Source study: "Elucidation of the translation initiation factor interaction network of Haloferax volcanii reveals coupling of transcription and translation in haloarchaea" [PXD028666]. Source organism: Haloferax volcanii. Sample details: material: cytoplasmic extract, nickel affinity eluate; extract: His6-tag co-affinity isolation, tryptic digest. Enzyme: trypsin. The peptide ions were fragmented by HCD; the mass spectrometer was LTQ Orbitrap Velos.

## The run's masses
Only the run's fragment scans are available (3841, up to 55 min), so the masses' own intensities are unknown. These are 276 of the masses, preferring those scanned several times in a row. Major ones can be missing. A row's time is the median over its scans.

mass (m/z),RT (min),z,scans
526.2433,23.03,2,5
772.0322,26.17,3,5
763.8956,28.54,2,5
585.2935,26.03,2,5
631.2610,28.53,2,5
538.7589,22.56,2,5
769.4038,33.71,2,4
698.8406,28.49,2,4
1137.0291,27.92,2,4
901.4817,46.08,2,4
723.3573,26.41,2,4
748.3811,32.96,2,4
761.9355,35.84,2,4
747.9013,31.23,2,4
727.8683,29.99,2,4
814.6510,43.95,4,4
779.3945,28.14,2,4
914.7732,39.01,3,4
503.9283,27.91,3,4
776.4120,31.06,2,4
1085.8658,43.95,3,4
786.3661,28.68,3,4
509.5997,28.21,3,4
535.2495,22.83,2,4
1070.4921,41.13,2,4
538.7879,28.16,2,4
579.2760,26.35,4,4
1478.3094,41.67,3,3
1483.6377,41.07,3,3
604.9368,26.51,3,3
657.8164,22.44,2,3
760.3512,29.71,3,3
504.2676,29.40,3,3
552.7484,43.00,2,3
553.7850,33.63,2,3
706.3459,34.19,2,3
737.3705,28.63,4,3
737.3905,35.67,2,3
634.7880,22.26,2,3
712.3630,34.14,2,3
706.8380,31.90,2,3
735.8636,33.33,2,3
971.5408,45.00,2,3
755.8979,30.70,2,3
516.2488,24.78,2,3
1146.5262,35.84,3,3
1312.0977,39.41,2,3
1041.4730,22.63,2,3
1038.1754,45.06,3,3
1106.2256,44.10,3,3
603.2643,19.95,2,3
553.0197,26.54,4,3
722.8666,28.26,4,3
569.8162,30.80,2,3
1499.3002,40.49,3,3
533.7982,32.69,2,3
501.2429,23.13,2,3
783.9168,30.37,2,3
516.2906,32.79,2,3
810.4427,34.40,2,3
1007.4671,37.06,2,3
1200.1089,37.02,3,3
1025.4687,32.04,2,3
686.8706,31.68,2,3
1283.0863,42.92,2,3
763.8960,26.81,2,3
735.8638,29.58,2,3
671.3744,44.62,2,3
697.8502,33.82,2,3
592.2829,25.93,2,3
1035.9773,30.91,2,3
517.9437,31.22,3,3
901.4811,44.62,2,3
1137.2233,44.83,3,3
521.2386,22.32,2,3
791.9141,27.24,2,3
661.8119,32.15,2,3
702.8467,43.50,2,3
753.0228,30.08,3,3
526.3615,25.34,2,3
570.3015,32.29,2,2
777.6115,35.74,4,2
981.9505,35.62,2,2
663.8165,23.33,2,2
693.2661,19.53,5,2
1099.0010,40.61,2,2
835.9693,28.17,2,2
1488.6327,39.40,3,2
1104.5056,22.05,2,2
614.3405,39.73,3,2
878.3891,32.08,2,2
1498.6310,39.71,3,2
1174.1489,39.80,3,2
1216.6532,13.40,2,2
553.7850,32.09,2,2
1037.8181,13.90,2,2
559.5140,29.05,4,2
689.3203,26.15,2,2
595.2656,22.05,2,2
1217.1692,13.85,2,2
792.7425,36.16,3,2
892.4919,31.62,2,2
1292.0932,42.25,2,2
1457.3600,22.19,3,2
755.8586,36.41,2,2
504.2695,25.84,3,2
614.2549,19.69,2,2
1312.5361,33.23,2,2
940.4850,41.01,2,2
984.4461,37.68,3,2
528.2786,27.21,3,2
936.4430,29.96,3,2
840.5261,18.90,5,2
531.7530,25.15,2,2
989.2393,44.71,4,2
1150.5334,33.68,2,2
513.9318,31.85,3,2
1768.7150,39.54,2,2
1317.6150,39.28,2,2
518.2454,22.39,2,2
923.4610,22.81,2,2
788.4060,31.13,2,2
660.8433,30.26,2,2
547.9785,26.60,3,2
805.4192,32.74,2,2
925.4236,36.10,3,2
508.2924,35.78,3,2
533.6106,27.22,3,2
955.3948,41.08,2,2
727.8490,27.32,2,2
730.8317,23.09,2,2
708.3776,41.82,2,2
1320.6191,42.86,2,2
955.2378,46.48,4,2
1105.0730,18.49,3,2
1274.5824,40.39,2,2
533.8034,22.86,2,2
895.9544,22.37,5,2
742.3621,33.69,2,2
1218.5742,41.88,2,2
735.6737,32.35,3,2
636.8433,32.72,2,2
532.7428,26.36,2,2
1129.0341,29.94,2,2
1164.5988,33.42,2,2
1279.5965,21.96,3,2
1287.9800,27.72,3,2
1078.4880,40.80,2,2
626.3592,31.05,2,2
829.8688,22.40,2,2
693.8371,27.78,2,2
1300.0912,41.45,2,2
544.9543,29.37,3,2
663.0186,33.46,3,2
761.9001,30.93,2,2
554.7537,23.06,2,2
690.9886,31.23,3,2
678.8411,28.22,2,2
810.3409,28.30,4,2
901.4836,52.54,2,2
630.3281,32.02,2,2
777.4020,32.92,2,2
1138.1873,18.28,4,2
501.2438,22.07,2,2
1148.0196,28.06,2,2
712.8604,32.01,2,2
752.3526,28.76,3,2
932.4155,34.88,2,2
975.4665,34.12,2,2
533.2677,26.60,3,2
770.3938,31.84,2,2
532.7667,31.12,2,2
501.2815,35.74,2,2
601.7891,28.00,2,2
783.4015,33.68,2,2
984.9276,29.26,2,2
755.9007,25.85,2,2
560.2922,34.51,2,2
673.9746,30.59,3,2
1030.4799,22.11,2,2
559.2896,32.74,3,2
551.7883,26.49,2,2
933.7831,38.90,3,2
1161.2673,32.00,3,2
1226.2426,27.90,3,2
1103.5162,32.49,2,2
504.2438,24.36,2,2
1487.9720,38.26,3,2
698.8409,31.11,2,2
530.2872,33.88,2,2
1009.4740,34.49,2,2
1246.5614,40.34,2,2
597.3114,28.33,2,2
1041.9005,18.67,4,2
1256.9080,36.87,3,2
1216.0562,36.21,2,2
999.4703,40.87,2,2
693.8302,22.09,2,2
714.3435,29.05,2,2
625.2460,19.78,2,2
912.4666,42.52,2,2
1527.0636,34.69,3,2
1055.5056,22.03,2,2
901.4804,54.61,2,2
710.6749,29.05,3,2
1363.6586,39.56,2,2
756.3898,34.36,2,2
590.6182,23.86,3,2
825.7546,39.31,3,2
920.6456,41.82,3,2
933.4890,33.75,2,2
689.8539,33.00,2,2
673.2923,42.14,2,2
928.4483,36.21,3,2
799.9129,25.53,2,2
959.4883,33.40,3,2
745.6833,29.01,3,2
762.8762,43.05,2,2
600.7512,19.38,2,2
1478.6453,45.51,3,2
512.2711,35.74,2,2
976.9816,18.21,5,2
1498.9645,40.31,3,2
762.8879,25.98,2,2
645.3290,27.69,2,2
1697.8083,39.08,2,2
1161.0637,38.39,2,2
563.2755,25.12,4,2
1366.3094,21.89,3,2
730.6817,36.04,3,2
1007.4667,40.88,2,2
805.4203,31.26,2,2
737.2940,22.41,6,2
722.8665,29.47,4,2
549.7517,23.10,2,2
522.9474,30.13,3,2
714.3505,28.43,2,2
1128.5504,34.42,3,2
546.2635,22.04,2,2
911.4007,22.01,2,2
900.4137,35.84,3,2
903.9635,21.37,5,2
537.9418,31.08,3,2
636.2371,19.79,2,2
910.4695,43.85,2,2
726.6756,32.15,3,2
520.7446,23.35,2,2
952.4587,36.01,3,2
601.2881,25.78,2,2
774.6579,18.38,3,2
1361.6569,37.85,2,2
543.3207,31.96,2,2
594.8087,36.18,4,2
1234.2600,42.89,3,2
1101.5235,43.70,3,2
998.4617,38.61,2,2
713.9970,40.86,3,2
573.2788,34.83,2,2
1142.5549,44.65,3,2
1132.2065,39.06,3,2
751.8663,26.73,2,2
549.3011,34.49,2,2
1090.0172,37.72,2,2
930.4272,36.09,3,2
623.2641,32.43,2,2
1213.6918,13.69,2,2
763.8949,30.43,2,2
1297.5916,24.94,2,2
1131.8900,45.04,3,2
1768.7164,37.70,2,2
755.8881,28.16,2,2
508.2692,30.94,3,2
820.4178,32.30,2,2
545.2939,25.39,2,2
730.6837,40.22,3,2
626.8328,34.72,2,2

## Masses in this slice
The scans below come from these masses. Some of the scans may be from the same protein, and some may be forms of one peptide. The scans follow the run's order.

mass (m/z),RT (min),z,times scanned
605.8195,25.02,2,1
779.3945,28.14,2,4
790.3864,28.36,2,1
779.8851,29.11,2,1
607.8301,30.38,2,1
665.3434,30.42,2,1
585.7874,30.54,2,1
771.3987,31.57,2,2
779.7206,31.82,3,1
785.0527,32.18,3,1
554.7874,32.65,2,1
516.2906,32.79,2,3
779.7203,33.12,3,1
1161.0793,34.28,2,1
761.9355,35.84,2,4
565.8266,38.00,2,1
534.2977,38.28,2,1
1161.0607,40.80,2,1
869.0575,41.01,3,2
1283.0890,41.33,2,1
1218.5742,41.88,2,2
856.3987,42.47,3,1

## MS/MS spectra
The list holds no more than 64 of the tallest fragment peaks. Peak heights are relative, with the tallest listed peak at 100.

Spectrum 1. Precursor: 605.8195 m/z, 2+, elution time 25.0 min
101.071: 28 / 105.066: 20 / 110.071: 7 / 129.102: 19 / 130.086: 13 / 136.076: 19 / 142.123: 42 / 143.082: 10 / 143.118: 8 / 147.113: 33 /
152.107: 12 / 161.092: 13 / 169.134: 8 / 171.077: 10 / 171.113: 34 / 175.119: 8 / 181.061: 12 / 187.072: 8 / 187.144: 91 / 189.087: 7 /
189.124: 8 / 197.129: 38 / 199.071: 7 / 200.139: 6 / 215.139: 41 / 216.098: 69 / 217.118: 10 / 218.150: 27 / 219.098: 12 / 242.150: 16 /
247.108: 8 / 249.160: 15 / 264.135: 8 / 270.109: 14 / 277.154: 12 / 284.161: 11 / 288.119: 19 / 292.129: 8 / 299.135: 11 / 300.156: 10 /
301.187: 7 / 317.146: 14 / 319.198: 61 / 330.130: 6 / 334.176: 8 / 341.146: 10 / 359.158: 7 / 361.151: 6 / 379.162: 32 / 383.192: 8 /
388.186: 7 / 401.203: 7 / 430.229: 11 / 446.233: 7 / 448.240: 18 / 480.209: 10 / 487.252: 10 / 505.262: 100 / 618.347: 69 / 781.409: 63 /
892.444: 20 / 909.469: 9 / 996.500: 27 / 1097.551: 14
Matched peaks: 147.113 y1 +K; 218.150 y2 +A; 319.198 y3 +T; 448.240 y4 +E; 505.262 y5 +G; 618.347 y6 +L; 781.409 y7 +Y; 909.469 y8 +Q; 996.500 y9 +S; 1097.551 y10 +T; 215.139 b2 +IT; 430.229 b4 +SQ; 892.444 b8; 129.102 y1-H2O; 130.086 y1-NH3; 200.139 y2-H2O; 301.187 y3-H2O; 487.252 y5-H2O; 446.233 y8-H2O 2+; 197.129 b2-H2O; 284.161 b3-H2O; 187.144 a2; 143.118 internal LG-CO; 161.092 internal TS-CO; 171.077 internal TS-H2O; 171.113 internal LG; 187.072 internal GE; 189.087 internal TS; 216.098 internal SQ; 249.160 internal YL-CO; 264.135 internal QY-CO; 270.109 internal GET-H2O; 277.154 internal YL; 288.119 internal GET; 292.129 internal QY; 299.135 internal TSQ-H2O; 300.156 internal LGE; 317.146 internal TSQ; 334.176 internal YLG; 359.158 internal GETA; 361.151 internal SQY-H2O; 379.162 internal SQY; 401.203 internal LGET; 480.209 internal TSQY; 101.071 immonium Q; 136.076 immonium Y
Call: ITSQYLGETAK (prob. 0.99)
From: ATP-binding protein (JK351_12610, A0A8T5CEP5)

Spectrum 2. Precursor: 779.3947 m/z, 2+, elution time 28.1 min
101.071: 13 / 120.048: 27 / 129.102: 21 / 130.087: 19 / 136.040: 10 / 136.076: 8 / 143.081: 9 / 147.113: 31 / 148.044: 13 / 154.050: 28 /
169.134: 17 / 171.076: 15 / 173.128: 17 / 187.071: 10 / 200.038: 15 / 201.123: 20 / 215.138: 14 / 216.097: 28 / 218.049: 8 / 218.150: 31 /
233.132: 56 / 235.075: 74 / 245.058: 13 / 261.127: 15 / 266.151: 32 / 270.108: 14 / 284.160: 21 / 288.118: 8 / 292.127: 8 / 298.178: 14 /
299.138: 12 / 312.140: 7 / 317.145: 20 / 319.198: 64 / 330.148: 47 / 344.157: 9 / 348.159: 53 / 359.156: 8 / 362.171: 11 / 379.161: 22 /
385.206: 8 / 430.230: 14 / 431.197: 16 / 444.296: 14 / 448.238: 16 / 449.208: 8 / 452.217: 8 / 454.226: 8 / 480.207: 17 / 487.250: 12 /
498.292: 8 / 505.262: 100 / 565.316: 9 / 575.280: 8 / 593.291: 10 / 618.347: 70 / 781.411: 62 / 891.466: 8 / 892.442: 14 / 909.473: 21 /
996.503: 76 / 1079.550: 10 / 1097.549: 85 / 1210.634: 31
Against scan 1, this peptide measures about 347.15 Da heavier. The peaks in common include scan 1's y3, y4, y5, y6, y7, y8, y9 and y10.
Matched peaks: 147.113 y1 +K; 218.150 y2 +A; 319.198 y3 +T; 448.238 y4 +E; 505.262 y5 +G; 618.347 y6 +L; 781.411 y7 +Y; 909.473 y8 +Q; 996.503 y9 +S; 1097.549 y10 +T; 1210.634 y11 +I; 201.123 b2 +LS; 348.159 b3 +M[Oxidation]; 129.102 y1-H2O; 130.087 y1-NH3; 430.230 y4-H2O; 487.250 y5-H2O; 891.466 y8-H2O; 892.442 y8-NH3; 284.160 b3-CH4SO; 330.148 b3-H2O; 498.292 b5-CH4SO; 173.128 a2; 187.071 internal GE; 215.138 internal IT; 216.097 internal SQ; 233.132 internal M[Oxidation]I-CO; 235.075 internal SM[Oxidation]; 261.127 internal M[Oxidation]I; 270.108 internal GET-H2O; 288.118 internal GET; 292.127 internal QY; 299.138 internal TSQ-H2O; 317.145 internal TSQ; 359.156 internal GETA; 379.161 internal SQY; 449.208 internal SM[Oxidation]IT; 480.207 internal TSQY; 101.071 immonium Q; 136.076 immonium Y
Call: LSM[Oxidation]ITSQYLGETAK (prob. 0.99)
From: ATP-binding protein (JK351_12610, A0A8T5CEP5)

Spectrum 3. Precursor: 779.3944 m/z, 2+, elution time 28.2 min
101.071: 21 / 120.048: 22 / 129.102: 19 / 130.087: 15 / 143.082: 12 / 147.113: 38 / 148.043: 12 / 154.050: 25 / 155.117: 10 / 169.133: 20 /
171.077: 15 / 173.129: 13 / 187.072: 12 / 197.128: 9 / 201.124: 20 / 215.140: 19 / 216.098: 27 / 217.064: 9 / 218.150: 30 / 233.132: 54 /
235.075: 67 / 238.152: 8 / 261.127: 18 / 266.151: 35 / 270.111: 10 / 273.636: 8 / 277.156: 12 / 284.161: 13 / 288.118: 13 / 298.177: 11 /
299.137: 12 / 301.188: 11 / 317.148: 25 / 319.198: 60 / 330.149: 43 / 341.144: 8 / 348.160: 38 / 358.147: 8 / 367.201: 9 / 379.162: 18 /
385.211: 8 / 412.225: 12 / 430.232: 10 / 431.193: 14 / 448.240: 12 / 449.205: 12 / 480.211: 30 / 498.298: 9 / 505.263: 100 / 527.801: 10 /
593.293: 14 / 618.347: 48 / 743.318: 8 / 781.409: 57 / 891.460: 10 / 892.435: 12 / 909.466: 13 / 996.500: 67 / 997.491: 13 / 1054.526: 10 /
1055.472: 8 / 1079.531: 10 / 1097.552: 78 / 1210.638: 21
The same precursor as scan 2 and at about the same time. The peaks in common include scan 2's y4, y5, y6, y7, y8, y9, y10 and y11.
Matched peaks: 147.113 y1 +K; 218.150 y2 +A; 319.198 y3 +T; 448.240 y4 +E; 505.263 y5 +G; 618.347 y6 +L; 781.409 y7 +Y; 909.466 y8 +Q; 996.500 y9 +S; 1097.552 y10 +T; 1210.638 y11 +I; 201.124 b2 +LS; 348.160 b3 +M[Oxidation]; 129.102 y1-H2O; 130.087 y1-NH3; 301.188 y3-H2O; 430.232 y4-H2O; 891.460 y8-H2O; 892.435 y8-NH3; 1079.531 y10-H2O; 284.161 b3-CH4SO; 330.149 b3-H2O; 173.129 a2; 187.072 internal GE; 197.128 internal IT-H2O; 215.140 internal IT; 216.098 internal SQ; 217.064 internal SM[Oxidation]-H2O; 233.132 internal M[Oxidation]I-CO; 235.075 internal SM[Oxidation]; 261.127 internal M[Oxidation]I; 270.111 internal GET-H2O; 277.156 internal YL; 288.118 internal GET; 299.137 internal TSQ-H2O; 317.148 internal TSQ; 379.162 internal SQY; 449.205 internal SM[Oxidation]IT; 480.211 internal TSQY; 101.071 immonium Q
Call: LSM[Oxidation]ITSQYLGETAK (prob. 0.99)
From: ATP-binding protein (JK351_12610, A0A8T5CEP5)

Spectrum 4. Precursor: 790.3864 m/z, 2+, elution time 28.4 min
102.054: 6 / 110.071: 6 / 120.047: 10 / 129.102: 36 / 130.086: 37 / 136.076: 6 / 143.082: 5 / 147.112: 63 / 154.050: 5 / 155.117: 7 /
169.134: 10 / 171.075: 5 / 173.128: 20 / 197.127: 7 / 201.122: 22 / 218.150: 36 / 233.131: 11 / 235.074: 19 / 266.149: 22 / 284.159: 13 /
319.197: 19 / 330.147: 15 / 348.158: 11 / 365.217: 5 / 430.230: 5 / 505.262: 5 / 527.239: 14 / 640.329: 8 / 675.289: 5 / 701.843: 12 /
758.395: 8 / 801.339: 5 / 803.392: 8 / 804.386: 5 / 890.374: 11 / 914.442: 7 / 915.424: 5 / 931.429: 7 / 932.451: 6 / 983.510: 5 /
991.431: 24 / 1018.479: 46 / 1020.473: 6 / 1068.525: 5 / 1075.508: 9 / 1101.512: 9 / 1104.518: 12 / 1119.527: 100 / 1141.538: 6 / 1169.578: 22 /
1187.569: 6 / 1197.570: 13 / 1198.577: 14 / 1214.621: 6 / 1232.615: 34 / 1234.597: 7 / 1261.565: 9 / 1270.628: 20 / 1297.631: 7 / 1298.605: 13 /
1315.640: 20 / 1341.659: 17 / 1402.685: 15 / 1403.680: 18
Against scan 2, this peptide measures about 21.98 Da heavier. Shared peaks include scan 2's b2, b3, y1, y2 and y3. Shifted by that mass: scan 2's y5 to 527.239, y6 to 640.329, y7 to 803.392, y9 to 1018.479, y10 to 1119.527.
Matched peaks: 147.112 y1 +K; 218.150 y2 +A; 319.197 y3 +T; 527.239 y5 +GE[Cation:Na]; 640.329 y6 +L; 803.392 y7 +Y; 1018.479 y9 +SQ; 1119.527 y10 +T; 1232.615 y11 +I; 201.122 b2 +LS; 348.158 b3 +M[Oxidation]; 1261.565 b11; 129.102 y1-H2O; 130.086 y1-NH3; 1101.512 y10-H2O; 1315.640 y12-CH4SO; 1402.685 y13-CH4SO; 284.159 b3-CH4SO; 330.147 b3-H2O; 1197.570 b11-CH4SO; 173.128 a2; 235.074 internal SM[Oxidation]; 430.230 internal ITSQ; 136.076 immonium Y; 1198.577 b11-CH4SO M+1; 1403.680 y13-CH4SO M+1
Call: LSM[Oxidation]ITSQYLGETAK plus a sodium ion in place of a proton (+21.982 Da), site not determined (prob. 0.90)
From: ATP-binding protein (JK351_12610, A0A8T5CEP5)

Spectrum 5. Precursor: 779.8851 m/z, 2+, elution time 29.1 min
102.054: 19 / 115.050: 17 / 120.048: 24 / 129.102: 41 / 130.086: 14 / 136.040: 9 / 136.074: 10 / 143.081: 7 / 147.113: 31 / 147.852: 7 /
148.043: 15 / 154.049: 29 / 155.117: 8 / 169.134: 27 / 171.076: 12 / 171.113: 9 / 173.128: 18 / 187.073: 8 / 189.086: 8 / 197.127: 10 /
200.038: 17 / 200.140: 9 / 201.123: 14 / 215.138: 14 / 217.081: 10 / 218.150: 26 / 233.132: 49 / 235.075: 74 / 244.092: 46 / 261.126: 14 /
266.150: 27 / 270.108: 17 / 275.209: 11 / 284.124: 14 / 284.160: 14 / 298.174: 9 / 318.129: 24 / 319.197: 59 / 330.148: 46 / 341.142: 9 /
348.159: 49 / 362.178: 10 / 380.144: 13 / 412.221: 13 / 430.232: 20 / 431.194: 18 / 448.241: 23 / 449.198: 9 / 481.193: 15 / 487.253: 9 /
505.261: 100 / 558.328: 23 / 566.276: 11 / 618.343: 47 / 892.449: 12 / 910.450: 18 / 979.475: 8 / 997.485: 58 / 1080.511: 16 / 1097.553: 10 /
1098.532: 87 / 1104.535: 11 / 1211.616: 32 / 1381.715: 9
Compared with scan 2, this peptide measures about 0.98 Da heavier. Recurring here: that scan's b2, b3, y1, y2, y3, y4, y5 and y6. Shifted by that mass: that scan's y8 to 910.450, y9 to 997.485, y10 to 1098.532, y11 to 1211.616.
Matched peaks: 147.113 y1 +K; 218.150 y2 +A; 319.197 y3 +T; 448.241 y4 +E; 505.261 y5 +G; 618.343 y6 +L; 910.450 y8 +Q[Deamidated]Y; 997.485 y9 +S; 1098.532 y10 +T; 1211.616 y11 +I; 201.123 b2 +LS; 348.159 b3 +M[Oxidation]; 129.102 y1-H2O; 130.086 y1-NH3; 200.140 y2-H2O; 430.232 y4-H2O; 487.253 y5-H2O; 892.449 y8-H2O; 979.475 y9-H2O; 284.160 b3-CH4SO; 330.148 b3-H2O; 173.128 a2; 171.076 internal TS-H2O; 171.113 internal LG; 187.073 internal GE; 189.086 internal TS; 197.127 internal IT-H2O; 215.138 internal IT; 217.081 internal SQ[Deamidated]; 233.132 internal M[Oxidation]I-CO; 235.075 internal SM[Oxidation]; 261.126 internal M[Oxidation]I; 318.129 internal TSQ[Deamidated]; 380.144 internal SQ[Deamidated]Y; 481.193 internal TSQ[Deamidated]Y; 102.054 immonium E; 136.074 immonium Y
Call: LSM[Oxidation]ITSQ[Deamidated]YLGETAK (prob. 0.98)
From: ATP-binding protein (JK351_12610, A0A8T5CEP5)

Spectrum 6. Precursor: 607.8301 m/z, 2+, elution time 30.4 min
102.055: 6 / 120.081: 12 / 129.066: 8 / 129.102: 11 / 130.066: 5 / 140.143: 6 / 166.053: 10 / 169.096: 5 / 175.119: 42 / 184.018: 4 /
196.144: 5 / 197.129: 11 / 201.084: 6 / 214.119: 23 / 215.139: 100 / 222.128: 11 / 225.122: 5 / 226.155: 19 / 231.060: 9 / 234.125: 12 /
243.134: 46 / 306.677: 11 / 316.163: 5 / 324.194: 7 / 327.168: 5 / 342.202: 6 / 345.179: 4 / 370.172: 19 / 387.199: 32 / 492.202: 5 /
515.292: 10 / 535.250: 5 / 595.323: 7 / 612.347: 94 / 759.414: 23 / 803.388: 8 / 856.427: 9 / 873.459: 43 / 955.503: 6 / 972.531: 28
Matched peaks: 175.119 y1 +R; 387.199 y3 +PD; 515.292 y4 +K; 612.347 y5 +P; 306.677 y5 2+; 759.414 y6 +F; 873.459 y7 +N; 972.531 y8 +V; 243.134 b2 +EI; 342.202 b3 +V; 370.172 y3-NH3; 595.323 y5-NH3; 856.427 y7-NH3; 955.503 y8-NH3; 225.122 b2-H2O; 324.194 b3-H2O; 102.055 a1; 215.139 a2; 214.119 internal VN; 226.155 internal PK; 120.081 immonium F
Call: EIVNFPKPDR (prob. 0.99)
From: ATP-binding protein (JK351_12610, A0A8T5CEP5)

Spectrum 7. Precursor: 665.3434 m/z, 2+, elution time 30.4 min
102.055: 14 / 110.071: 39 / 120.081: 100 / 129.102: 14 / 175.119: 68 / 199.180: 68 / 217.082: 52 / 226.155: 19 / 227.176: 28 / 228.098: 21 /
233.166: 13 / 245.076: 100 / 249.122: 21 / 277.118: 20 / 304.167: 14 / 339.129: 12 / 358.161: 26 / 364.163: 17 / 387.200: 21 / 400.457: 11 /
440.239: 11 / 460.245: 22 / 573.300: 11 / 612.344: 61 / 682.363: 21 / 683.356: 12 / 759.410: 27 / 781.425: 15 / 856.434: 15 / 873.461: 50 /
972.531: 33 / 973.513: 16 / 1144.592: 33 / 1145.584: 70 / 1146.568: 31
Relative to scan 6, this peptide measures about 115.03 Da heavier. The peaks in common include scan 6's y1, y3, y5, y6, y7 and y8. Shifted by that mass: scan 6's b2 to 358.161 (b3 here).
Matched peaks: 175.119 y1 +R; 387.200 y3 +PD; 612.344 y5 +PK; 759.410 y6 +F; 873.461 y7 +N; 972.531 y8 +V; 245.076 b2 +DE; 358.161 b3 +I; 856.434 y7-NH3; 217.082 a2; 226.155 internal PK; 102.055 immonium E; 120.081 immonium F
Call: DEIVNFPKPDR (prob. 0.99)
From: ATP-binding protein (JK351_12610, A0A8T5CEP5)

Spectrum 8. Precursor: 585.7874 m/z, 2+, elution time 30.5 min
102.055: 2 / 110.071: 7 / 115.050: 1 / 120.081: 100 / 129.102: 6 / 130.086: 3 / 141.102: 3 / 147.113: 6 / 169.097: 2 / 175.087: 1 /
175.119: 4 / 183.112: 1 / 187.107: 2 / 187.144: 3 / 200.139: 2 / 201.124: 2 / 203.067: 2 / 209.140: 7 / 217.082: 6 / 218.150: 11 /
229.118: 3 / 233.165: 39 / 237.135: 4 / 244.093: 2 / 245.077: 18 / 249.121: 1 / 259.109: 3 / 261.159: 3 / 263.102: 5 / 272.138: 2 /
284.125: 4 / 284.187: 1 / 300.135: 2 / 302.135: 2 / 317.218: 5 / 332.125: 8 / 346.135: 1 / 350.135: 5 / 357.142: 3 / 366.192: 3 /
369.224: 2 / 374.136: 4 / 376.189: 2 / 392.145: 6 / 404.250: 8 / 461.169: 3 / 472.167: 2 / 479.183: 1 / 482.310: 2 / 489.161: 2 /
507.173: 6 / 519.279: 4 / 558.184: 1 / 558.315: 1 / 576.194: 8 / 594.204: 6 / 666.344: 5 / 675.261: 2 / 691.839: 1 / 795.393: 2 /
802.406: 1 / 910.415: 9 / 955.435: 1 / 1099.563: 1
Matched peaks: 147.113 y1 +K; 218.150 y2 +A; 317.218 y3 +V; 404.250 y4 +S; 519.279 y5 +D; 666.344 y6 +F; 795.393 y7 +E; 910.415 y8 +D; 261.159 b2 +FI; 376.189 b3 +D; 129.102 y1-H2O; 130.086 y1-NH3; 200.139 y2-H2O; 201.124 y2-NH3; 233.165 a2; 169.097 internal SV-H2O; 187.107 internal SV; 203.067 internal DS; 217.082 internal DE-CO; 229.118 internal ID; 245.077 internal DE; 263.102 internal FD; 284.125 internal DSV-H2O; 302.135 internal DSV; 332.125 internal FDS-H2O; 350.135 internal FDS; 374.136 internal DEF-H2O; 392.145 internal DEF; 507.173 internal DEFD; 102.055 immonium E; 120.081 immonium F
Call: FIDEFDSVAK (prob. 0.99)
From: ATP-binding protein (JK351_12610, A0A8T5CEP5)

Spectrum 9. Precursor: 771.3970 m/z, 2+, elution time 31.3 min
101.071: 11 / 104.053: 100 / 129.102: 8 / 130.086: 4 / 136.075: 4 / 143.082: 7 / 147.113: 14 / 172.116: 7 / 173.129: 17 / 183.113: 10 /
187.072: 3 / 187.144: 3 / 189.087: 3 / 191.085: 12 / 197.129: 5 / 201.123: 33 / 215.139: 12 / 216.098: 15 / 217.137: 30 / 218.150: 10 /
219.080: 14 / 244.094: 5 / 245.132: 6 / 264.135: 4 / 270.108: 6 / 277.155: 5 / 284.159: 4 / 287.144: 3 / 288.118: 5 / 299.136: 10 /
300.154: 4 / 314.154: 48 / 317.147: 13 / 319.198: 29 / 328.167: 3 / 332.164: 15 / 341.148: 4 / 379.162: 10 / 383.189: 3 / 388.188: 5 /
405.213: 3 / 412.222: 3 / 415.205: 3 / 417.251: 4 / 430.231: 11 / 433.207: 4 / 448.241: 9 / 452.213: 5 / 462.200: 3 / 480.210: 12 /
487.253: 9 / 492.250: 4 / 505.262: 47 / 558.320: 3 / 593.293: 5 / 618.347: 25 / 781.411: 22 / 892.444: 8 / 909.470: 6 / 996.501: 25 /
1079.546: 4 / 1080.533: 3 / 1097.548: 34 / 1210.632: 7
Compared with scan 3, this peptide measures about 15.99 Da lighter. Recurring here: scan 3's y4, y5, y6, y7, y8, y9, y10 and y11. Shifted by that mass: scan 3's b3 to 332.164.
Matched peaks: 147.113 y1 +K; 218.150 y2 +A; 319.198 y3 +T; 448.241 y4 +E; 505.262 y5 +G; 618.347 y6 +L; 781.411 y7 +Y; 909.470 y8 +Q; 996.501 y9 +S; 1097.548 y10 +T; 1210.632 y11 +I; 201.123 b2 +LS; 332.164 b3 +M; 129.102 y1-H2O; 130.086 y1-NH3; 430.231 y4-H2O; 487.253 y5-H2O; 892.444 y8-NH3; 1079.546 y10-H2O; 183.113 b2-H2O; 314.154 b3-H2O; 173.129 a2; 187.072 internal GE; 187.144 internal IT-CO; 189.087 internal TS; 191.085 internal SM-CO; 197.129 internal IT-H2O; 215.139 internal IT; 216.098 internal SQ; 217.137 internal MI-CO; 219.080 internal SM; 245.132 internal MI; 270.108 internal GET-H2O; 277.155 internal YL; 288.118 internal GET; 299.136 internal TSQ-H2O; 300.154 internal LGE; 317.147 internal TSQ; 379.162 internal SQY; 405.213 internal QYL; 480.210 internal TSQY; 492.250 internal SQYL; 101.071 immonium Q; 104.053 immonium M; 136.075 immonium Y
Call: LSMITSQYLGETAK (prob. 0.99)
From: ATP-binding protein (JK351_12610, A0A8T5CEP5)

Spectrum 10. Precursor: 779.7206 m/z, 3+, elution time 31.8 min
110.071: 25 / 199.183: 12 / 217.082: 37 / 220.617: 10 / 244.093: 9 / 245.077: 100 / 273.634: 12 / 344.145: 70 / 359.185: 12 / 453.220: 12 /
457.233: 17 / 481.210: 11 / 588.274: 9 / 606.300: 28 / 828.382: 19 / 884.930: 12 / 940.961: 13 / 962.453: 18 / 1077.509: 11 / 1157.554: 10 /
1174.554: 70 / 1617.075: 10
Matched peaks: 606.300 y5; 962.453 y8 +QLD; 1077.509 y9 +D; 1174.554 y10 +P; 940.961 y17 2+; 245.077 b2 +DE; 344.145 b3 +V; 457.233 b4 +I; 359.185 y2-H2O; 217.082 a2; 244.093 internal DQ; 110.071 immonium H
Call: DEVILIGATNHPDQLDSAAW[Oxidation]R (prob. 0.35)
From: ATP-binding protein (JK351_12610, A0A8T5CEP5), if the peptide is right

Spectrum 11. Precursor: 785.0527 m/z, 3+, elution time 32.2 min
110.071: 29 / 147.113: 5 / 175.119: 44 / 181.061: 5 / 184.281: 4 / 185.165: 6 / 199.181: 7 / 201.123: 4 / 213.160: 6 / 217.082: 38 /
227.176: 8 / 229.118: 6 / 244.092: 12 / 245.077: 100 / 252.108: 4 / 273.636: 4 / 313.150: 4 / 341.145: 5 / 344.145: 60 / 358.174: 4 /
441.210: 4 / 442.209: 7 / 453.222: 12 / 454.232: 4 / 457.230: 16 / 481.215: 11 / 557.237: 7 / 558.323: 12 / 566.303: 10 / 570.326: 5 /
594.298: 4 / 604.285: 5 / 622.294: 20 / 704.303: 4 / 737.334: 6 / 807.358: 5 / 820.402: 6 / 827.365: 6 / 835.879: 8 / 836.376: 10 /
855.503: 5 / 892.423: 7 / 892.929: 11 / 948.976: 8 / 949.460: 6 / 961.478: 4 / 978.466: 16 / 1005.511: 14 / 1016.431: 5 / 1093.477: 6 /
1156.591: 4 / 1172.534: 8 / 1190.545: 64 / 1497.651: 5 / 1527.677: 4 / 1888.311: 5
Matched peaks: 175.119 y1 +R; 622.294 y5; 978.466 y8 +QLD; 1190.545 y10 +PD; 835.879 y15 2+; 892.423 y16 2+ +I; 1005.511 y18 2+ +IL; 245.077 b2 +DE; 344.145 b3 +V; 457.230 b4 +I; 604.285 y5-H2O; 1172.534 y10-H2O; 827.365 y15-NH3 2+; 217.082 a2; 185.165 internal VI-CO; 199.181 internal IL-CO; 201.123 internal EV-CO; 213.160 internal VI; 227.176 internal IL; 229.118 internal EV; 244.092 internal DQ; 252.108 internal NH; 341.145 internal PDQ; 454.232 internal PDQL; 110.071 immonium H; 836.376 y15 2+ M+1; 892.929 y16 2+ M+1
Call: DEVILIGATNHPDQLDSAAW[Dioxidation]R (prob. 0.85)
From: ATP-binding protein (JK351_12610, A0A8T5CEP5)

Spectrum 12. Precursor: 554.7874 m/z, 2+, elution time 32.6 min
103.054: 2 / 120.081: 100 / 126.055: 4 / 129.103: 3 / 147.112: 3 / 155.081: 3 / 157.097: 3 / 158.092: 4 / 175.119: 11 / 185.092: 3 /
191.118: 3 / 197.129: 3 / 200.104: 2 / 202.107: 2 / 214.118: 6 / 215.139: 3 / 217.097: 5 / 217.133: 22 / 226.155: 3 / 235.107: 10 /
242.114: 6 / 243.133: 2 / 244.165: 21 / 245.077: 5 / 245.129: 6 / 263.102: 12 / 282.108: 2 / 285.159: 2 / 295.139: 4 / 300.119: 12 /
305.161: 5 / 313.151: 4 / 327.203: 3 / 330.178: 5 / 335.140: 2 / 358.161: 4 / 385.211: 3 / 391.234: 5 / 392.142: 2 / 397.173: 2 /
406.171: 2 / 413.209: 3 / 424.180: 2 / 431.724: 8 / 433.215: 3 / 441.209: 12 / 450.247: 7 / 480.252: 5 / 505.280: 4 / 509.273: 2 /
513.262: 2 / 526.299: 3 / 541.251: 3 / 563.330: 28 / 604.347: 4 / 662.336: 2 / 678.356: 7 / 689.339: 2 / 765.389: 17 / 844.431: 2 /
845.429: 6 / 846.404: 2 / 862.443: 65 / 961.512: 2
Matched peaks: 147.112 y1 +K; 244.165 y2 +P; 391.234 y3 +F; 505.280 y4 +N; 604.347 y5 +V; 961.512 y8 +DEI; 263.102 b2 +FD; 392.142 b3 +E; 129.103 y1-H2O; 226.155 y2-H2O; 235.107 a2; 327.203 internal IVN; 358.161 internal DEI; 120.081 immonium F
Call: FDEIVNFPK (prob. 0.95)
From: ATP-binding protein (JK351_12610, A0A8T5CEP5)

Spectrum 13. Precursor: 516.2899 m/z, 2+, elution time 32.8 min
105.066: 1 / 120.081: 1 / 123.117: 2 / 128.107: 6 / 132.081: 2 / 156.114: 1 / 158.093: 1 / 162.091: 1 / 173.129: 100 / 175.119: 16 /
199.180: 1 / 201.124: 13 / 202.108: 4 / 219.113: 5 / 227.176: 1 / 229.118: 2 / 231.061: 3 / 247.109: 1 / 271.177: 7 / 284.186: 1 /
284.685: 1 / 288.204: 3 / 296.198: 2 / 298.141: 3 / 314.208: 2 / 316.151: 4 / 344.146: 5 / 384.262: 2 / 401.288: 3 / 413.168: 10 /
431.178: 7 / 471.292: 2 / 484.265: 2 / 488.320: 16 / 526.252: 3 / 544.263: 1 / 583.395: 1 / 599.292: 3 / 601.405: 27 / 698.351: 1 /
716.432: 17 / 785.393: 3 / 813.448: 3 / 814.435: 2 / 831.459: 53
Matched peaks: 175.119 y1 +R; 288.204 y2 +I; 401.288 y3 +L; 488.320 y4 +S; 601.405 y5 +I; 716.432 y6 +D; 831.459 y7 +D; 201.124 b2 +SI; 316.151 b3 +D; 431.178 b4 +D; 544.263 b5 +I; 158.093 y1-NH3; 271.177 y2-NH3; 384.262 y3-NH3; 471.292 y4-NH3; 583.395 y5-H2O; 813.448 y7-H2O; 814.435 y7-NH3; 298.141 b3-H2O; 413.168 b4-H2O; 526.252 b5-H2O; 173.129 a2; 199.180 internal LI-CO; 227.176 internal LI; 229.118 internal ID; 231.061 internal DD; 296.198 internal ISL-H2O; 314.208 internal ISL; 344.146 internal IDD
Call: SIDDISLIR (prob. 0.99)
From: ATP-binding protein (JK351_12610, A0A8T5CEP5)

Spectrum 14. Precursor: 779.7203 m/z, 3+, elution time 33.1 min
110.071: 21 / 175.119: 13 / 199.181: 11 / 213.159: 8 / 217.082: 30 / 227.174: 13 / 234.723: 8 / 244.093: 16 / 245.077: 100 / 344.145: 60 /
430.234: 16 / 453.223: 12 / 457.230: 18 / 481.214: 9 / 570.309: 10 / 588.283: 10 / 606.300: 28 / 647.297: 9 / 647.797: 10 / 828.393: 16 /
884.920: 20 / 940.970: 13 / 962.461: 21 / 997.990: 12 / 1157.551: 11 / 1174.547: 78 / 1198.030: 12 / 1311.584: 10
Matched peaks: 175.119 y1 +R; 606.300 y5; 962.461 y8 +QLD; 1174.547 y10 +PD; 940.970 y17 2+; 245.077 b2 +DE; 344.145 b3 +V; 457.230 b4 +I; 570.309 b5 +L; 588.283 y5-H2O; 647.297 y11-H2O 2+; 647.797 y11-NH3 2+; 217.082 a2; 199.181 internal IL-CO; 213.159 internal VI; 227.174 internal IL; 244.093 internal DQ; 110.071 immonium H
Call: DEVILIGATNHPDQLDSAAW[Oxidation]R (prob. 0.35)
From: ATP-binding protein (JK351_12610, A0A8T5CEP5), if the peptide is right

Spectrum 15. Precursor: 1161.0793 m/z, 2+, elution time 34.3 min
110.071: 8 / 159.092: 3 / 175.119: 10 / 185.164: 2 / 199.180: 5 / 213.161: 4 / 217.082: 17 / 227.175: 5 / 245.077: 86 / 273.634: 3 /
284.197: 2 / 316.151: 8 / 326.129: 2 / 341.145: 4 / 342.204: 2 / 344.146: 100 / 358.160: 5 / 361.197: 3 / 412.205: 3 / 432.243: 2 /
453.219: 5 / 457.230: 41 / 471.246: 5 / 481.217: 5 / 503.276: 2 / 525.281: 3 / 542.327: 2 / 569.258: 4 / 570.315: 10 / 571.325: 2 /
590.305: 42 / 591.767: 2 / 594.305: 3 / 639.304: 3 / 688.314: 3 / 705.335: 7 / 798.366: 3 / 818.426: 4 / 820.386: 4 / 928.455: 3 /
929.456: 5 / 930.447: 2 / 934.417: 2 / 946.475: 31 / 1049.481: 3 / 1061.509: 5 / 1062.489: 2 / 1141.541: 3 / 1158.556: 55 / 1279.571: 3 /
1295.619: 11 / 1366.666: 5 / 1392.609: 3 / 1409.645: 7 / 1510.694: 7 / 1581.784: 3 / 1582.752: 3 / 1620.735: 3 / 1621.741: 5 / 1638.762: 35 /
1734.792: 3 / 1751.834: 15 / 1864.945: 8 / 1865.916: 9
Compared with scan 11, this peptide measures about 31.99 Da lighter. The peaks in common include scan 11's b2, b3, b4 and y1. Moved by the same mass: scan 11's y5 to 590.305, y8 to 946.475, y10 to 1158.556.
Matched peaks: 175.119 y1 +R; 361.197 y2 +W; 432.243 y3 +A; 503.276 y4 +A; 590.305 y5 +S; 705.335 y6 +D; 818.426 y7 +L; 946.475 y8 +Q; 1061.509 y9 +D; 1158.556 y10 +P; 1295.619 y11 +H; 1409.645 y12 +N; 1510.694 y13 +T; 1638.762 y15 +GA; 1751.834 y16 +I; 1864.945 y17 +L; 245.077 b2 +DE; 344.146 b3 +V; 457.230 b4 +I; 570.315 b5 +L; 688.314 y6-NH3; 928.455 y8-H2O; 929.456 y8-NH3; 1141.541 y10-NH3; 639.304 y11-H2O 2+; 1392.609 y12-NH3; 1620.735 y15-H2O; 1621.741 y15-NH3; 1734.792 y16-NH3; 326.129 b3-H2O; 217.082 a2; 316.151 a3; 185.164 internal VI-CO; 199.180 internal IL-CO; 213.161 internal VI; 227.175 internal IL; 284.197 internal LIG; 341.145 internal PDQ; 342.204 internal EVI; 569.258 internal PDQLD; 110.071 immonium H; 159.092 immonium W
Call: DEVILIGATNHPDQLDSAAWR (prob. 0.99)
From: ATP-binding protein (JK351_12610, A0A8T5CEP5)

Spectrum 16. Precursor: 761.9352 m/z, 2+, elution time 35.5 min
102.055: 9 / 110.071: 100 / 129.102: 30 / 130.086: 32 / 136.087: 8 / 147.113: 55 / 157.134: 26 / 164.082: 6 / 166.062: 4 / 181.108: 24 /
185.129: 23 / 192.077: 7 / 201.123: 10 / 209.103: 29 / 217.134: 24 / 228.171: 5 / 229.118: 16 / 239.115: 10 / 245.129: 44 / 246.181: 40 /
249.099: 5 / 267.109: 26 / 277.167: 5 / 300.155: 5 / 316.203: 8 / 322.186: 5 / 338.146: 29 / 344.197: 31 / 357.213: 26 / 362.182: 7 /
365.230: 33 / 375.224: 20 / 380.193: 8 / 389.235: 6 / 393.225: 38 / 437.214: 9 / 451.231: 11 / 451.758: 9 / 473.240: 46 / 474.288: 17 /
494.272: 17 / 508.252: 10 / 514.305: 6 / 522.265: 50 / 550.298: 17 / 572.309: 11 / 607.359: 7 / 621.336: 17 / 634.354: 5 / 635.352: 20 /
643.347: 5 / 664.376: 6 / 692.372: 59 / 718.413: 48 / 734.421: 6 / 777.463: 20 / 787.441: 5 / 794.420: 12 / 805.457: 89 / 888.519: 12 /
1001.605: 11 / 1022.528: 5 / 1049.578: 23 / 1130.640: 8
Matched peaks: 147.113 y1 +K; 246.181 y2 +V; 375.224 y3 +E; 474.288 y4 +V; 718.413 y6 +PF; 888.519 y8 +GL; 1001.605 y9 +L; 1130.640 y10 +E; 634.354 y11 2+ +H; 185.129 b2 +AL; 393.225 b4 +AH; 522.265 b5 +E; 635.352 b6 +L; 692.372 b7 +G; 805.457 b8 +L; 451.758 b9 2+ +P; 1049.578 b10 +F; 129.102 y1-H2O; 130.086 y1-NH3; 357.213 y3-H2O; 787.441 b8-H2O; 157.134 a2; 228.171 a3; 365.230 a4; 494.272 a5; 607.359 a6; 664.376 a7; 777.463 a8; 181.108 internal AH-CO; 201.123 internal VE-CO; 209.103 internal AH; 217.134 internal PF-CO; 229.118 internal VE; 239.115 internal HE-CO; 245.129 internal PF; 249.099 internal HE-H2O; 267.109 internal HE; 300.155 internal ELG; 322.186 internal LAH; 338.146 internal AHE; 344.197 internal PFV; 362.182 internal HEL-H2O; 380.193 internal HEL; 437.214 internal HELG; 451.231 internal LAHE; 473.240 internal PFVE; 572.309 internal PFVEV; 102.055 immonium E; 110.071 immonium H
Call: ALAHELGLPFVEVK (prob. 0.99)
From: ATP-binding protein (JK351_12610, A0A8T5CEP5)

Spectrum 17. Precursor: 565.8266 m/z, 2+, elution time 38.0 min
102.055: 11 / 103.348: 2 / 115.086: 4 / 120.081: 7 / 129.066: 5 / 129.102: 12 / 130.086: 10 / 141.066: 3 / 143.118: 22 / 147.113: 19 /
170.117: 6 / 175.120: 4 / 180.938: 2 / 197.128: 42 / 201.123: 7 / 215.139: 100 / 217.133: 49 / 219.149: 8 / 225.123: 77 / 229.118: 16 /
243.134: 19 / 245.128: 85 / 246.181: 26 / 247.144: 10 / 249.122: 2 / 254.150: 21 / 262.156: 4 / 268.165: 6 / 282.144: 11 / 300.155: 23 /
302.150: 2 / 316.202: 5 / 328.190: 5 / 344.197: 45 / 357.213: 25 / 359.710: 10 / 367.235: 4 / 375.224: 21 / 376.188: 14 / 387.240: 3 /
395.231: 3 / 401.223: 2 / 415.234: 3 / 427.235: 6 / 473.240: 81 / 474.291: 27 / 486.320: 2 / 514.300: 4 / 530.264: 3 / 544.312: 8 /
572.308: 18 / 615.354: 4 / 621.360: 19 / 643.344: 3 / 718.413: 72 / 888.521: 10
Against scan 16, the neutral mass is about 392.22 Da lighter. Recurring here: that scan's y1, y2, y3, y4, y6 and y8. Shifted by that mass: that scan's b6 to 243.134 (b2 here), b7 to 300.155 (b3 here).
Matched peaks: 147.113 y1 +K; 246.181 y2 +V; 375.224 y3 +E; 474.291 y4 +V; 621.360 y5 +F; 718.413 y6 +P; 359.710 y6 2+; 888.521 y8 +GL; 243.134 b2 +EL; 300.155 b3 +G; 129.102 y1-H2O; 130.086 y1-NH3; 357.213 y3-H2O; 225.123 b2-H2O; 282.144 b3-H2O; 395.231 b4-H2O; 102.055 a1; 215.139 a2; 201.123 internal VE-CO; 217.133 internal PF-CO; 219.149 internal FV-CO; 229.118 internal VE; 245.128 internal PF; 247.144 internal FV; 268.165 internal GLP; 344.197 internal PFV; 376.188 internal FVE; 415.234 internal GLPF; 473.240 internal PFVE; 572.308 internal PFVEV; 120.081 immonium F
Call: ELGLPFVEVK (prob. 0.99)
From: ATP-binding protein (JK351_12610, A0A8T5CEP5)

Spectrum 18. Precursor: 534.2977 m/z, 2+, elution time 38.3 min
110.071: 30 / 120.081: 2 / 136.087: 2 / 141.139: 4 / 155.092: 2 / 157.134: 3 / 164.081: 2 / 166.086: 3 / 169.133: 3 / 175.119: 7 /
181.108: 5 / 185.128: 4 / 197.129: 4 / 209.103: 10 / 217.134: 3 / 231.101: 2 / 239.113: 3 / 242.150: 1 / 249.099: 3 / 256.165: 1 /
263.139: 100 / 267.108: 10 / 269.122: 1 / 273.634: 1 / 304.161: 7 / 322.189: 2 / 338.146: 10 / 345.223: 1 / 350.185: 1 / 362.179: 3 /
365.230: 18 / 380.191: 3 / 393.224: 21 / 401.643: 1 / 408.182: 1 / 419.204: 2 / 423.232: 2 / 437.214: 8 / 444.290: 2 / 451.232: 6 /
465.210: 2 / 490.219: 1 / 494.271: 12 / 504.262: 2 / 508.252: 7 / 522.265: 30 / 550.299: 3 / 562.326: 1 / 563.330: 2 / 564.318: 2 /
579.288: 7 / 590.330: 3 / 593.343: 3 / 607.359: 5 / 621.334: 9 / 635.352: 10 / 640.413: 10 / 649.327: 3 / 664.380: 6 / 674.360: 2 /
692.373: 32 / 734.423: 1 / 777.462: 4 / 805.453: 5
Compared with scan 16, this peptide measures about 455.28 Da lighter. The peaks in common include scan 16's b2, b4, b5, b6, b7 and b8. Shifted by that mass: that scan's y6 to 263.139 (y2 here).
Matched peaks: 166.086 y1 +F; 263.139 y2 +P; 185.128 b2 +AL; 256.165 b3 +A; 393.224 b4 +H; 522.265 b5 +E; 635.352 b6 +L; 692.373 b7 +G; 805.453 b8 +L; 504.262 b5-H2O; 674.360 b7-H2O; 157.134 a2; 365.230 a4; 494.271 a5; 607.359 a6; 664.380 a7; 777.462 a8; 181.108 internal AH-CO; 209.103 internal AH; 239.113 internal HE-CO; 249.099 internal HE-H2O; 267.108 internal HE; 322.189 internal LAH; 338.146 internal AHE; 362.179 internal HEL-H2O; 380.191 internal HEL; 437.214 internal HELG; 451.232 internal LAHE; 110.071 immonium H; 120.081 immonium F
Call: ALAHELGLPF (prob. 0.99)
From: ATP-binding protein (JK351_12610, A0A8T5CEP5)

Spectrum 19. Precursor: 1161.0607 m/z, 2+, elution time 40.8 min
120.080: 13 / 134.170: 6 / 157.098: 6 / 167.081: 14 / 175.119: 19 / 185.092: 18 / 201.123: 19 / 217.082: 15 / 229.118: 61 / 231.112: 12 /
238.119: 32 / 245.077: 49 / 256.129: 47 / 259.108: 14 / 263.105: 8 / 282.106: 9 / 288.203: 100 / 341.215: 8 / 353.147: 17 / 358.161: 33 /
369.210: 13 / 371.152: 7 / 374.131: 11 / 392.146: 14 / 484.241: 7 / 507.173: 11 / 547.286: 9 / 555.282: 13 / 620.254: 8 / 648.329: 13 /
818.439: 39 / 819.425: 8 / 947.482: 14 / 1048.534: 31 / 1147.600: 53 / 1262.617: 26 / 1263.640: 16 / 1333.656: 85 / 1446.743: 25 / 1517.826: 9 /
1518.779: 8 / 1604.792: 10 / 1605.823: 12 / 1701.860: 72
Matched peaks: 175.119 y1 +R; 288.203 y2 +L; 547.286 y5 +GSD; 648.329 y6 +T; 818.439 y8 +GL; 947.482 y9 +E; 1048.534 y10 +T; 1147.600 y11 +V; 1262.617 y12 +D; 1333.656 y13 +A; 1446.743 y14 +I; 1604.792 y16 +SA; 1701.860 y17 +P; 229.118 b2 +ID; 358.161 b3 +E; 620.254 b5 +FD; 201.123 a2; 157.098 internal PS-CO; 167.081 internal PS-H2O; 185.092 internal PS; 217.082 internal DE-CO; 238.119 internal PSA-H2O; 245.077 internal DE; 256.129 internal PSA; 263.105 internal FD; 369.210 internal PSAI; 392.146 internal DEF; 507.173 internal DEFD; 120.080 immonium F
Call: IDEFDPSAIADVTEGLTGSDLR (prob. 0.99)
From: ATP-binding protein (JK351_12610, A0A8T5CEP5)

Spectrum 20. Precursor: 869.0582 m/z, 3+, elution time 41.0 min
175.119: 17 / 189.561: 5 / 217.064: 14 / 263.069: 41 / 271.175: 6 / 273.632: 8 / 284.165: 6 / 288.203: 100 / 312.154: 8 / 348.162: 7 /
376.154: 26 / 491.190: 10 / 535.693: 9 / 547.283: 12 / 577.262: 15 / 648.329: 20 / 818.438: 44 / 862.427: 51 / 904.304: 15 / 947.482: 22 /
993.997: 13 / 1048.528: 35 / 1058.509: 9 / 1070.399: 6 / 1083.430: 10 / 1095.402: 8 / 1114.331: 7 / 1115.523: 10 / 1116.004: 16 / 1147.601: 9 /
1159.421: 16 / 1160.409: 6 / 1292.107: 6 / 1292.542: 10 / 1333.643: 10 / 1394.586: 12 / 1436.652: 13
Against scan 19, the neutral mass is about 284.05 Da heavier. Shared peaks include scan 19's y2, y5, y6, y8, y9, y10, y11 and y13. Moved by the same mass: scan 19's b5 to 904.304 (b7 here).
Matched peaks: 175.119 y1 +R; 288.203 y2 +L; 547.283 y5 +GSD; 648.329 y6 +T; 818.438 y8 +GL; 947.482 y9 +E; 1048.528 y10 +T; 1147.601 y11 +V; 1333.643 y13 +AD; 1115.523 y21 2+; 263.069 b2 +M[Oxidation]D; 376.154 b3 +I; 904.304 b7; 1159.421 b10 +PSA; 271.175 y2-NH3; 312.154 b3-CH4SO; 348.162 a3
Call: M[Oxidation]DIDEFDPSAIADVTEGLTGSDLR with a sodium ion in place of a proton (+21.982 Da); the site is not settled (prob. 0.90)
From: ATP-binding protein (JK351_12610, A0A8T5CEP5)

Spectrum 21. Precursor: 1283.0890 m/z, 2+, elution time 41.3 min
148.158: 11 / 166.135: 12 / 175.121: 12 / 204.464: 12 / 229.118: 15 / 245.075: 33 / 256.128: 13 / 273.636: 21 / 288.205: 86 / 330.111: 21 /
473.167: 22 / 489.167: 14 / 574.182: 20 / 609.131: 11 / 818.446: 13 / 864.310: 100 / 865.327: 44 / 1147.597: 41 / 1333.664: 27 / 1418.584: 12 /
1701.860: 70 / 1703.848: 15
Matched peaks: 175.121 y1 +R; 288.205 y2 +L; 818.446 y8; 1147.597 y11 +VTE; 1333.664 y13 +AD; 1701.860 y17; 473.167 b4; 864.310 b7 +EFD; 1418.584 b13; 229.118 internal ID; 256.128 internal PSA
Call: M[Oxidation]D[Dehydrated]IDEFDPSAIADVTEGLTGSDLR (prob. 0.15); or M[Oxidation]DID[Dehydrated]EFDPSAIADVTEGLTGSDLR (prob. 0.15)
Positional isomers that this scan does not fully resolve.
From: ATP-binding protein (JK351_12610, A0A8T5CEP5), if the peptide is right

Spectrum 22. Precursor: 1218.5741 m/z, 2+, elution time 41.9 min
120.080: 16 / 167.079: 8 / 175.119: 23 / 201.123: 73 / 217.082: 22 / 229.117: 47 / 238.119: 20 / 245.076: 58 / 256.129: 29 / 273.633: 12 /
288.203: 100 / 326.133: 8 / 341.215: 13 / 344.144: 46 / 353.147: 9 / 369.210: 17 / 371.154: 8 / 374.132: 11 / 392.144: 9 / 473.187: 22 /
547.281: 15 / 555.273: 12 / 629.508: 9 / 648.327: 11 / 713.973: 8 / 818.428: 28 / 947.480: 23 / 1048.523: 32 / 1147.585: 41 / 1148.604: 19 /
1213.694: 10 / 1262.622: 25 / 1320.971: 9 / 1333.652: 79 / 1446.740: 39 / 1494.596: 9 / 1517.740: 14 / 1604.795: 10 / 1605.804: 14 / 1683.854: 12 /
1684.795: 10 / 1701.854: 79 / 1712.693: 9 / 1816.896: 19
Relative to scan 19, the neutral mass is about 115.03 Da heavier. Recurring here: scan 19's y9, y10, y11, y12, y13, y14, y16 and y17. Moved by the same mass: scan 19's b2 to 344.144 (b3 here), b3 to 473.187 (b4 here).
Matched peaks: 175.119 y1 +R; 288.203 y2 +L; 547.281 y5 +GSD; 648.327 y6 +T; 818.428 y8 +GL; 947.480 y9 +E; 1048.523 y10 +T; 1147.585 y11 +V; 1262.622 y12 +D; 1333.652 y13 +A; 1446.740 y14 +I; 1604.795 y16 +SA; 1701.854 y17 +P; 1816.896 y18 +D; 229.117 b2 +DI; 344.144 b3 +D; 473.187 b4 +E; 1683.854 y17-H2O; 326.133 b3-H2O; 201.123 a2; 217.082 internal DE-CO; 238.119 internal PSA-H2O; 245.076 internal DE; 256.129 internal PSA; 369.210 internal PSAI; 371.154 internal DPSA; 374.132 internal DEF-H2O; 392.144 internal DEF; 555.273 internal PSAIAD; 120.080 immonium F; 1605.804 y16 M+1
Call: DIDEFDPSAIADVTEGLTGSDLR (prob. 0.99)
From: ATP-binding protein (JK351_12610, A0A8T5CEP5)

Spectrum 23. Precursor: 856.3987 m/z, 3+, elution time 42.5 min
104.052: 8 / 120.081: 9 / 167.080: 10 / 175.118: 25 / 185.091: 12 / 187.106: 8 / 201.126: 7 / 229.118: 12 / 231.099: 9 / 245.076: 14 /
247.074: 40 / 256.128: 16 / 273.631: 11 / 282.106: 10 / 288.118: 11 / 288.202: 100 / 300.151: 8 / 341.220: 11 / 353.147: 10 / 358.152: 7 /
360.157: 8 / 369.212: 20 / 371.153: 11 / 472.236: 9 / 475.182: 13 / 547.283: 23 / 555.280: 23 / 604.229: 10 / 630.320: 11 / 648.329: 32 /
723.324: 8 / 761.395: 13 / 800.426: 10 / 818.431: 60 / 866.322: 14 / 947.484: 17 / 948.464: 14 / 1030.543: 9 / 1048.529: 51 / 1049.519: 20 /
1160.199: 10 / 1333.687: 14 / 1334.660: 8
Compared with scan 22, this peptide measures about 131.04 Da heavier. The peaks in common include that scan's y1, y2, y5, y6, y8, y9 and y10. Moved by the same mass: that scan's b2 to 360.157 (b3 here), b3 to 475.182 (b4 here), b4 to 604.229 (b5 here).
Matched peaks: 175.118 y1 +R; 288.202 y2 +L; 547.283 y5 +GSD; 648.329 y6 +T; 818.431 y8 +GL; 947.484 y9 +E; 1048.529 y10 +T; 247.074 b2 +MD; 360.157 b3 +I; 475.182 b4 +D; 604.229 b5 +E; 866.322 b7 +FD; 630.320 y6-H2O; 800.426 y8-H2O; 167.080 internal PS-H2O; 185.091 internal PS; 229.118 internal DI; 231.099 internal TE; 245.076 internal DE; 256.128 internal PSA; 288.118 internal TEG; 369.212 internal PSAI; 371.153 internal DPSA; 104.052 immonium M; 120.081 immonium F
Call: MDIDEFDPSAIADVTEGLTGSDLR (prob. 0.99)
From: ATP-binding protein (JK351_12610, A0A8T5CEP5)

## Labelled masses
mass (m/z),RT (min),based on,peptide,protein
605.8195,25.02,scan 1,ITSQYLGETAK,ATP-binding protein (A0A8T5CEP5)
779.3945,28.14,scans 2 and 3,LSM[Oxidation]ITSQYLGETAK,ATP-binding protein (A0A8T5CEP5)
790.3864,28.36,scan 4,"LSM[Oxidation]ITSQYLGETAK, carrying a sodium ion in place of a proton (+21.982 Da) at an undetermined site",ATP-binding protein (A0A8T5CEP5)
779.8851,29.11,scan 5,LSM[Oxidation]ITSQ[Deamidated]YLGETAK,ATP-binding protein (A0A8T5CEP5)
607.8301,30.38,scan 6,EIVNFPKPDR,ATP-binding protein (A0A8T5CEP5)
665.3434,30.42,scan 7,DEIVNFPKPDR,ATP-binding protein (A0A8T5CEP5)
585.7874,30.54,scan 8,FIDEFDSVAK,ATP-binding protein (A0A8T5CEP5)
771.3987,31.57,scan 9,LSMITSQYLGETAK,ATP-binding protein (A0A8T5CEP5)
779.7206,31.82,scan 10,DEVILIGATNHPDQLDSAAW[Oxidation]R (only a guess),"ATP-binding protein (A0A8T5CEP5), if the peptide is right"
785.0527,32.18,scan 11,DEVILIGATNHPDQLDSAAW[Dioxidation]R,ATP-binding protein (A0A8T5CEP5)
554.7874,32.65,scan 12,FDEIVNFPK,ATP-binding protein (A0A8T5CEP5)
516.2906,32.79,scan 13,SIDDISLIR,ATP-binding protein (A0A8T5CEP5)
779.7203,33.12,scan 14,DEVILIGATNHPDQLDSAAW[Oxidation]R (only a guess),"ATP-binding protein (A0A8T5CEP5), if the peptide is right"
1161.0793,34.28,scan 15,DEVILIGATNHPDQLDSAAWR,ATP-binding protein (A0A8T5CEP5)
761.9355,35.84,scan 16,ALAHELGLPFVEVK,ATP-binding protein (A0A8T5CEP5)
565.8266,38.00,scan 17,ELGLPFVEVK,ATP-binding protein (A0A8T5CEP5)
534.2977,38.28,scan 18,ALAHELGLPF,ATP-binding protein (A0A8T5CEP5)
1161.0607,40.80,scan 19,IDEFDPSAIADVTEGLTGSDLR,ATP-binding protein (A0A8T5CEP5)
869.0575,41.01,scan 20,M[Oxidation]DIDEFDPSAIADVTEGLTGSDLR with a sodium ion in place of a proton (+21.982 Da); the site is not settled,ATP-binding protein (A0A8T5CEP5)
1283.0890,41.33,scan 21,M[Oxidation]D[Dehydrated]IDEFDPSAIADVTEGLTGSDLR (only a guess),"ATP-binding protein (A0A8T5CEP5), if the peptide is right"
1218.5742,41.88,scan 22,DIDEFDPSAIADVTEGLTGSDLR,ATP-binding protein (A0A8T5CEP5)
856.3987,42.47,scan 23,MDIDEFDPSAIADVTEGLTGSDLR,ATP-binding protein (A0A8T5CEP5)

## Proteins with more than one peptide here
- Scans 1, 2, 3, 4, 5, 6, 7, 8, 9, 11, 12, 13, 15, 16, 17, 18, 19, 20, 22 and 23: 14 peptides of ATP-binding protein (JK351_12610, A0A8T5CEP5). These scans cover residues 237-264, 282-291, 311-340, 342-353 and 367-390 of its 474 residues. Scans 10, 14 and 21 may belong here too.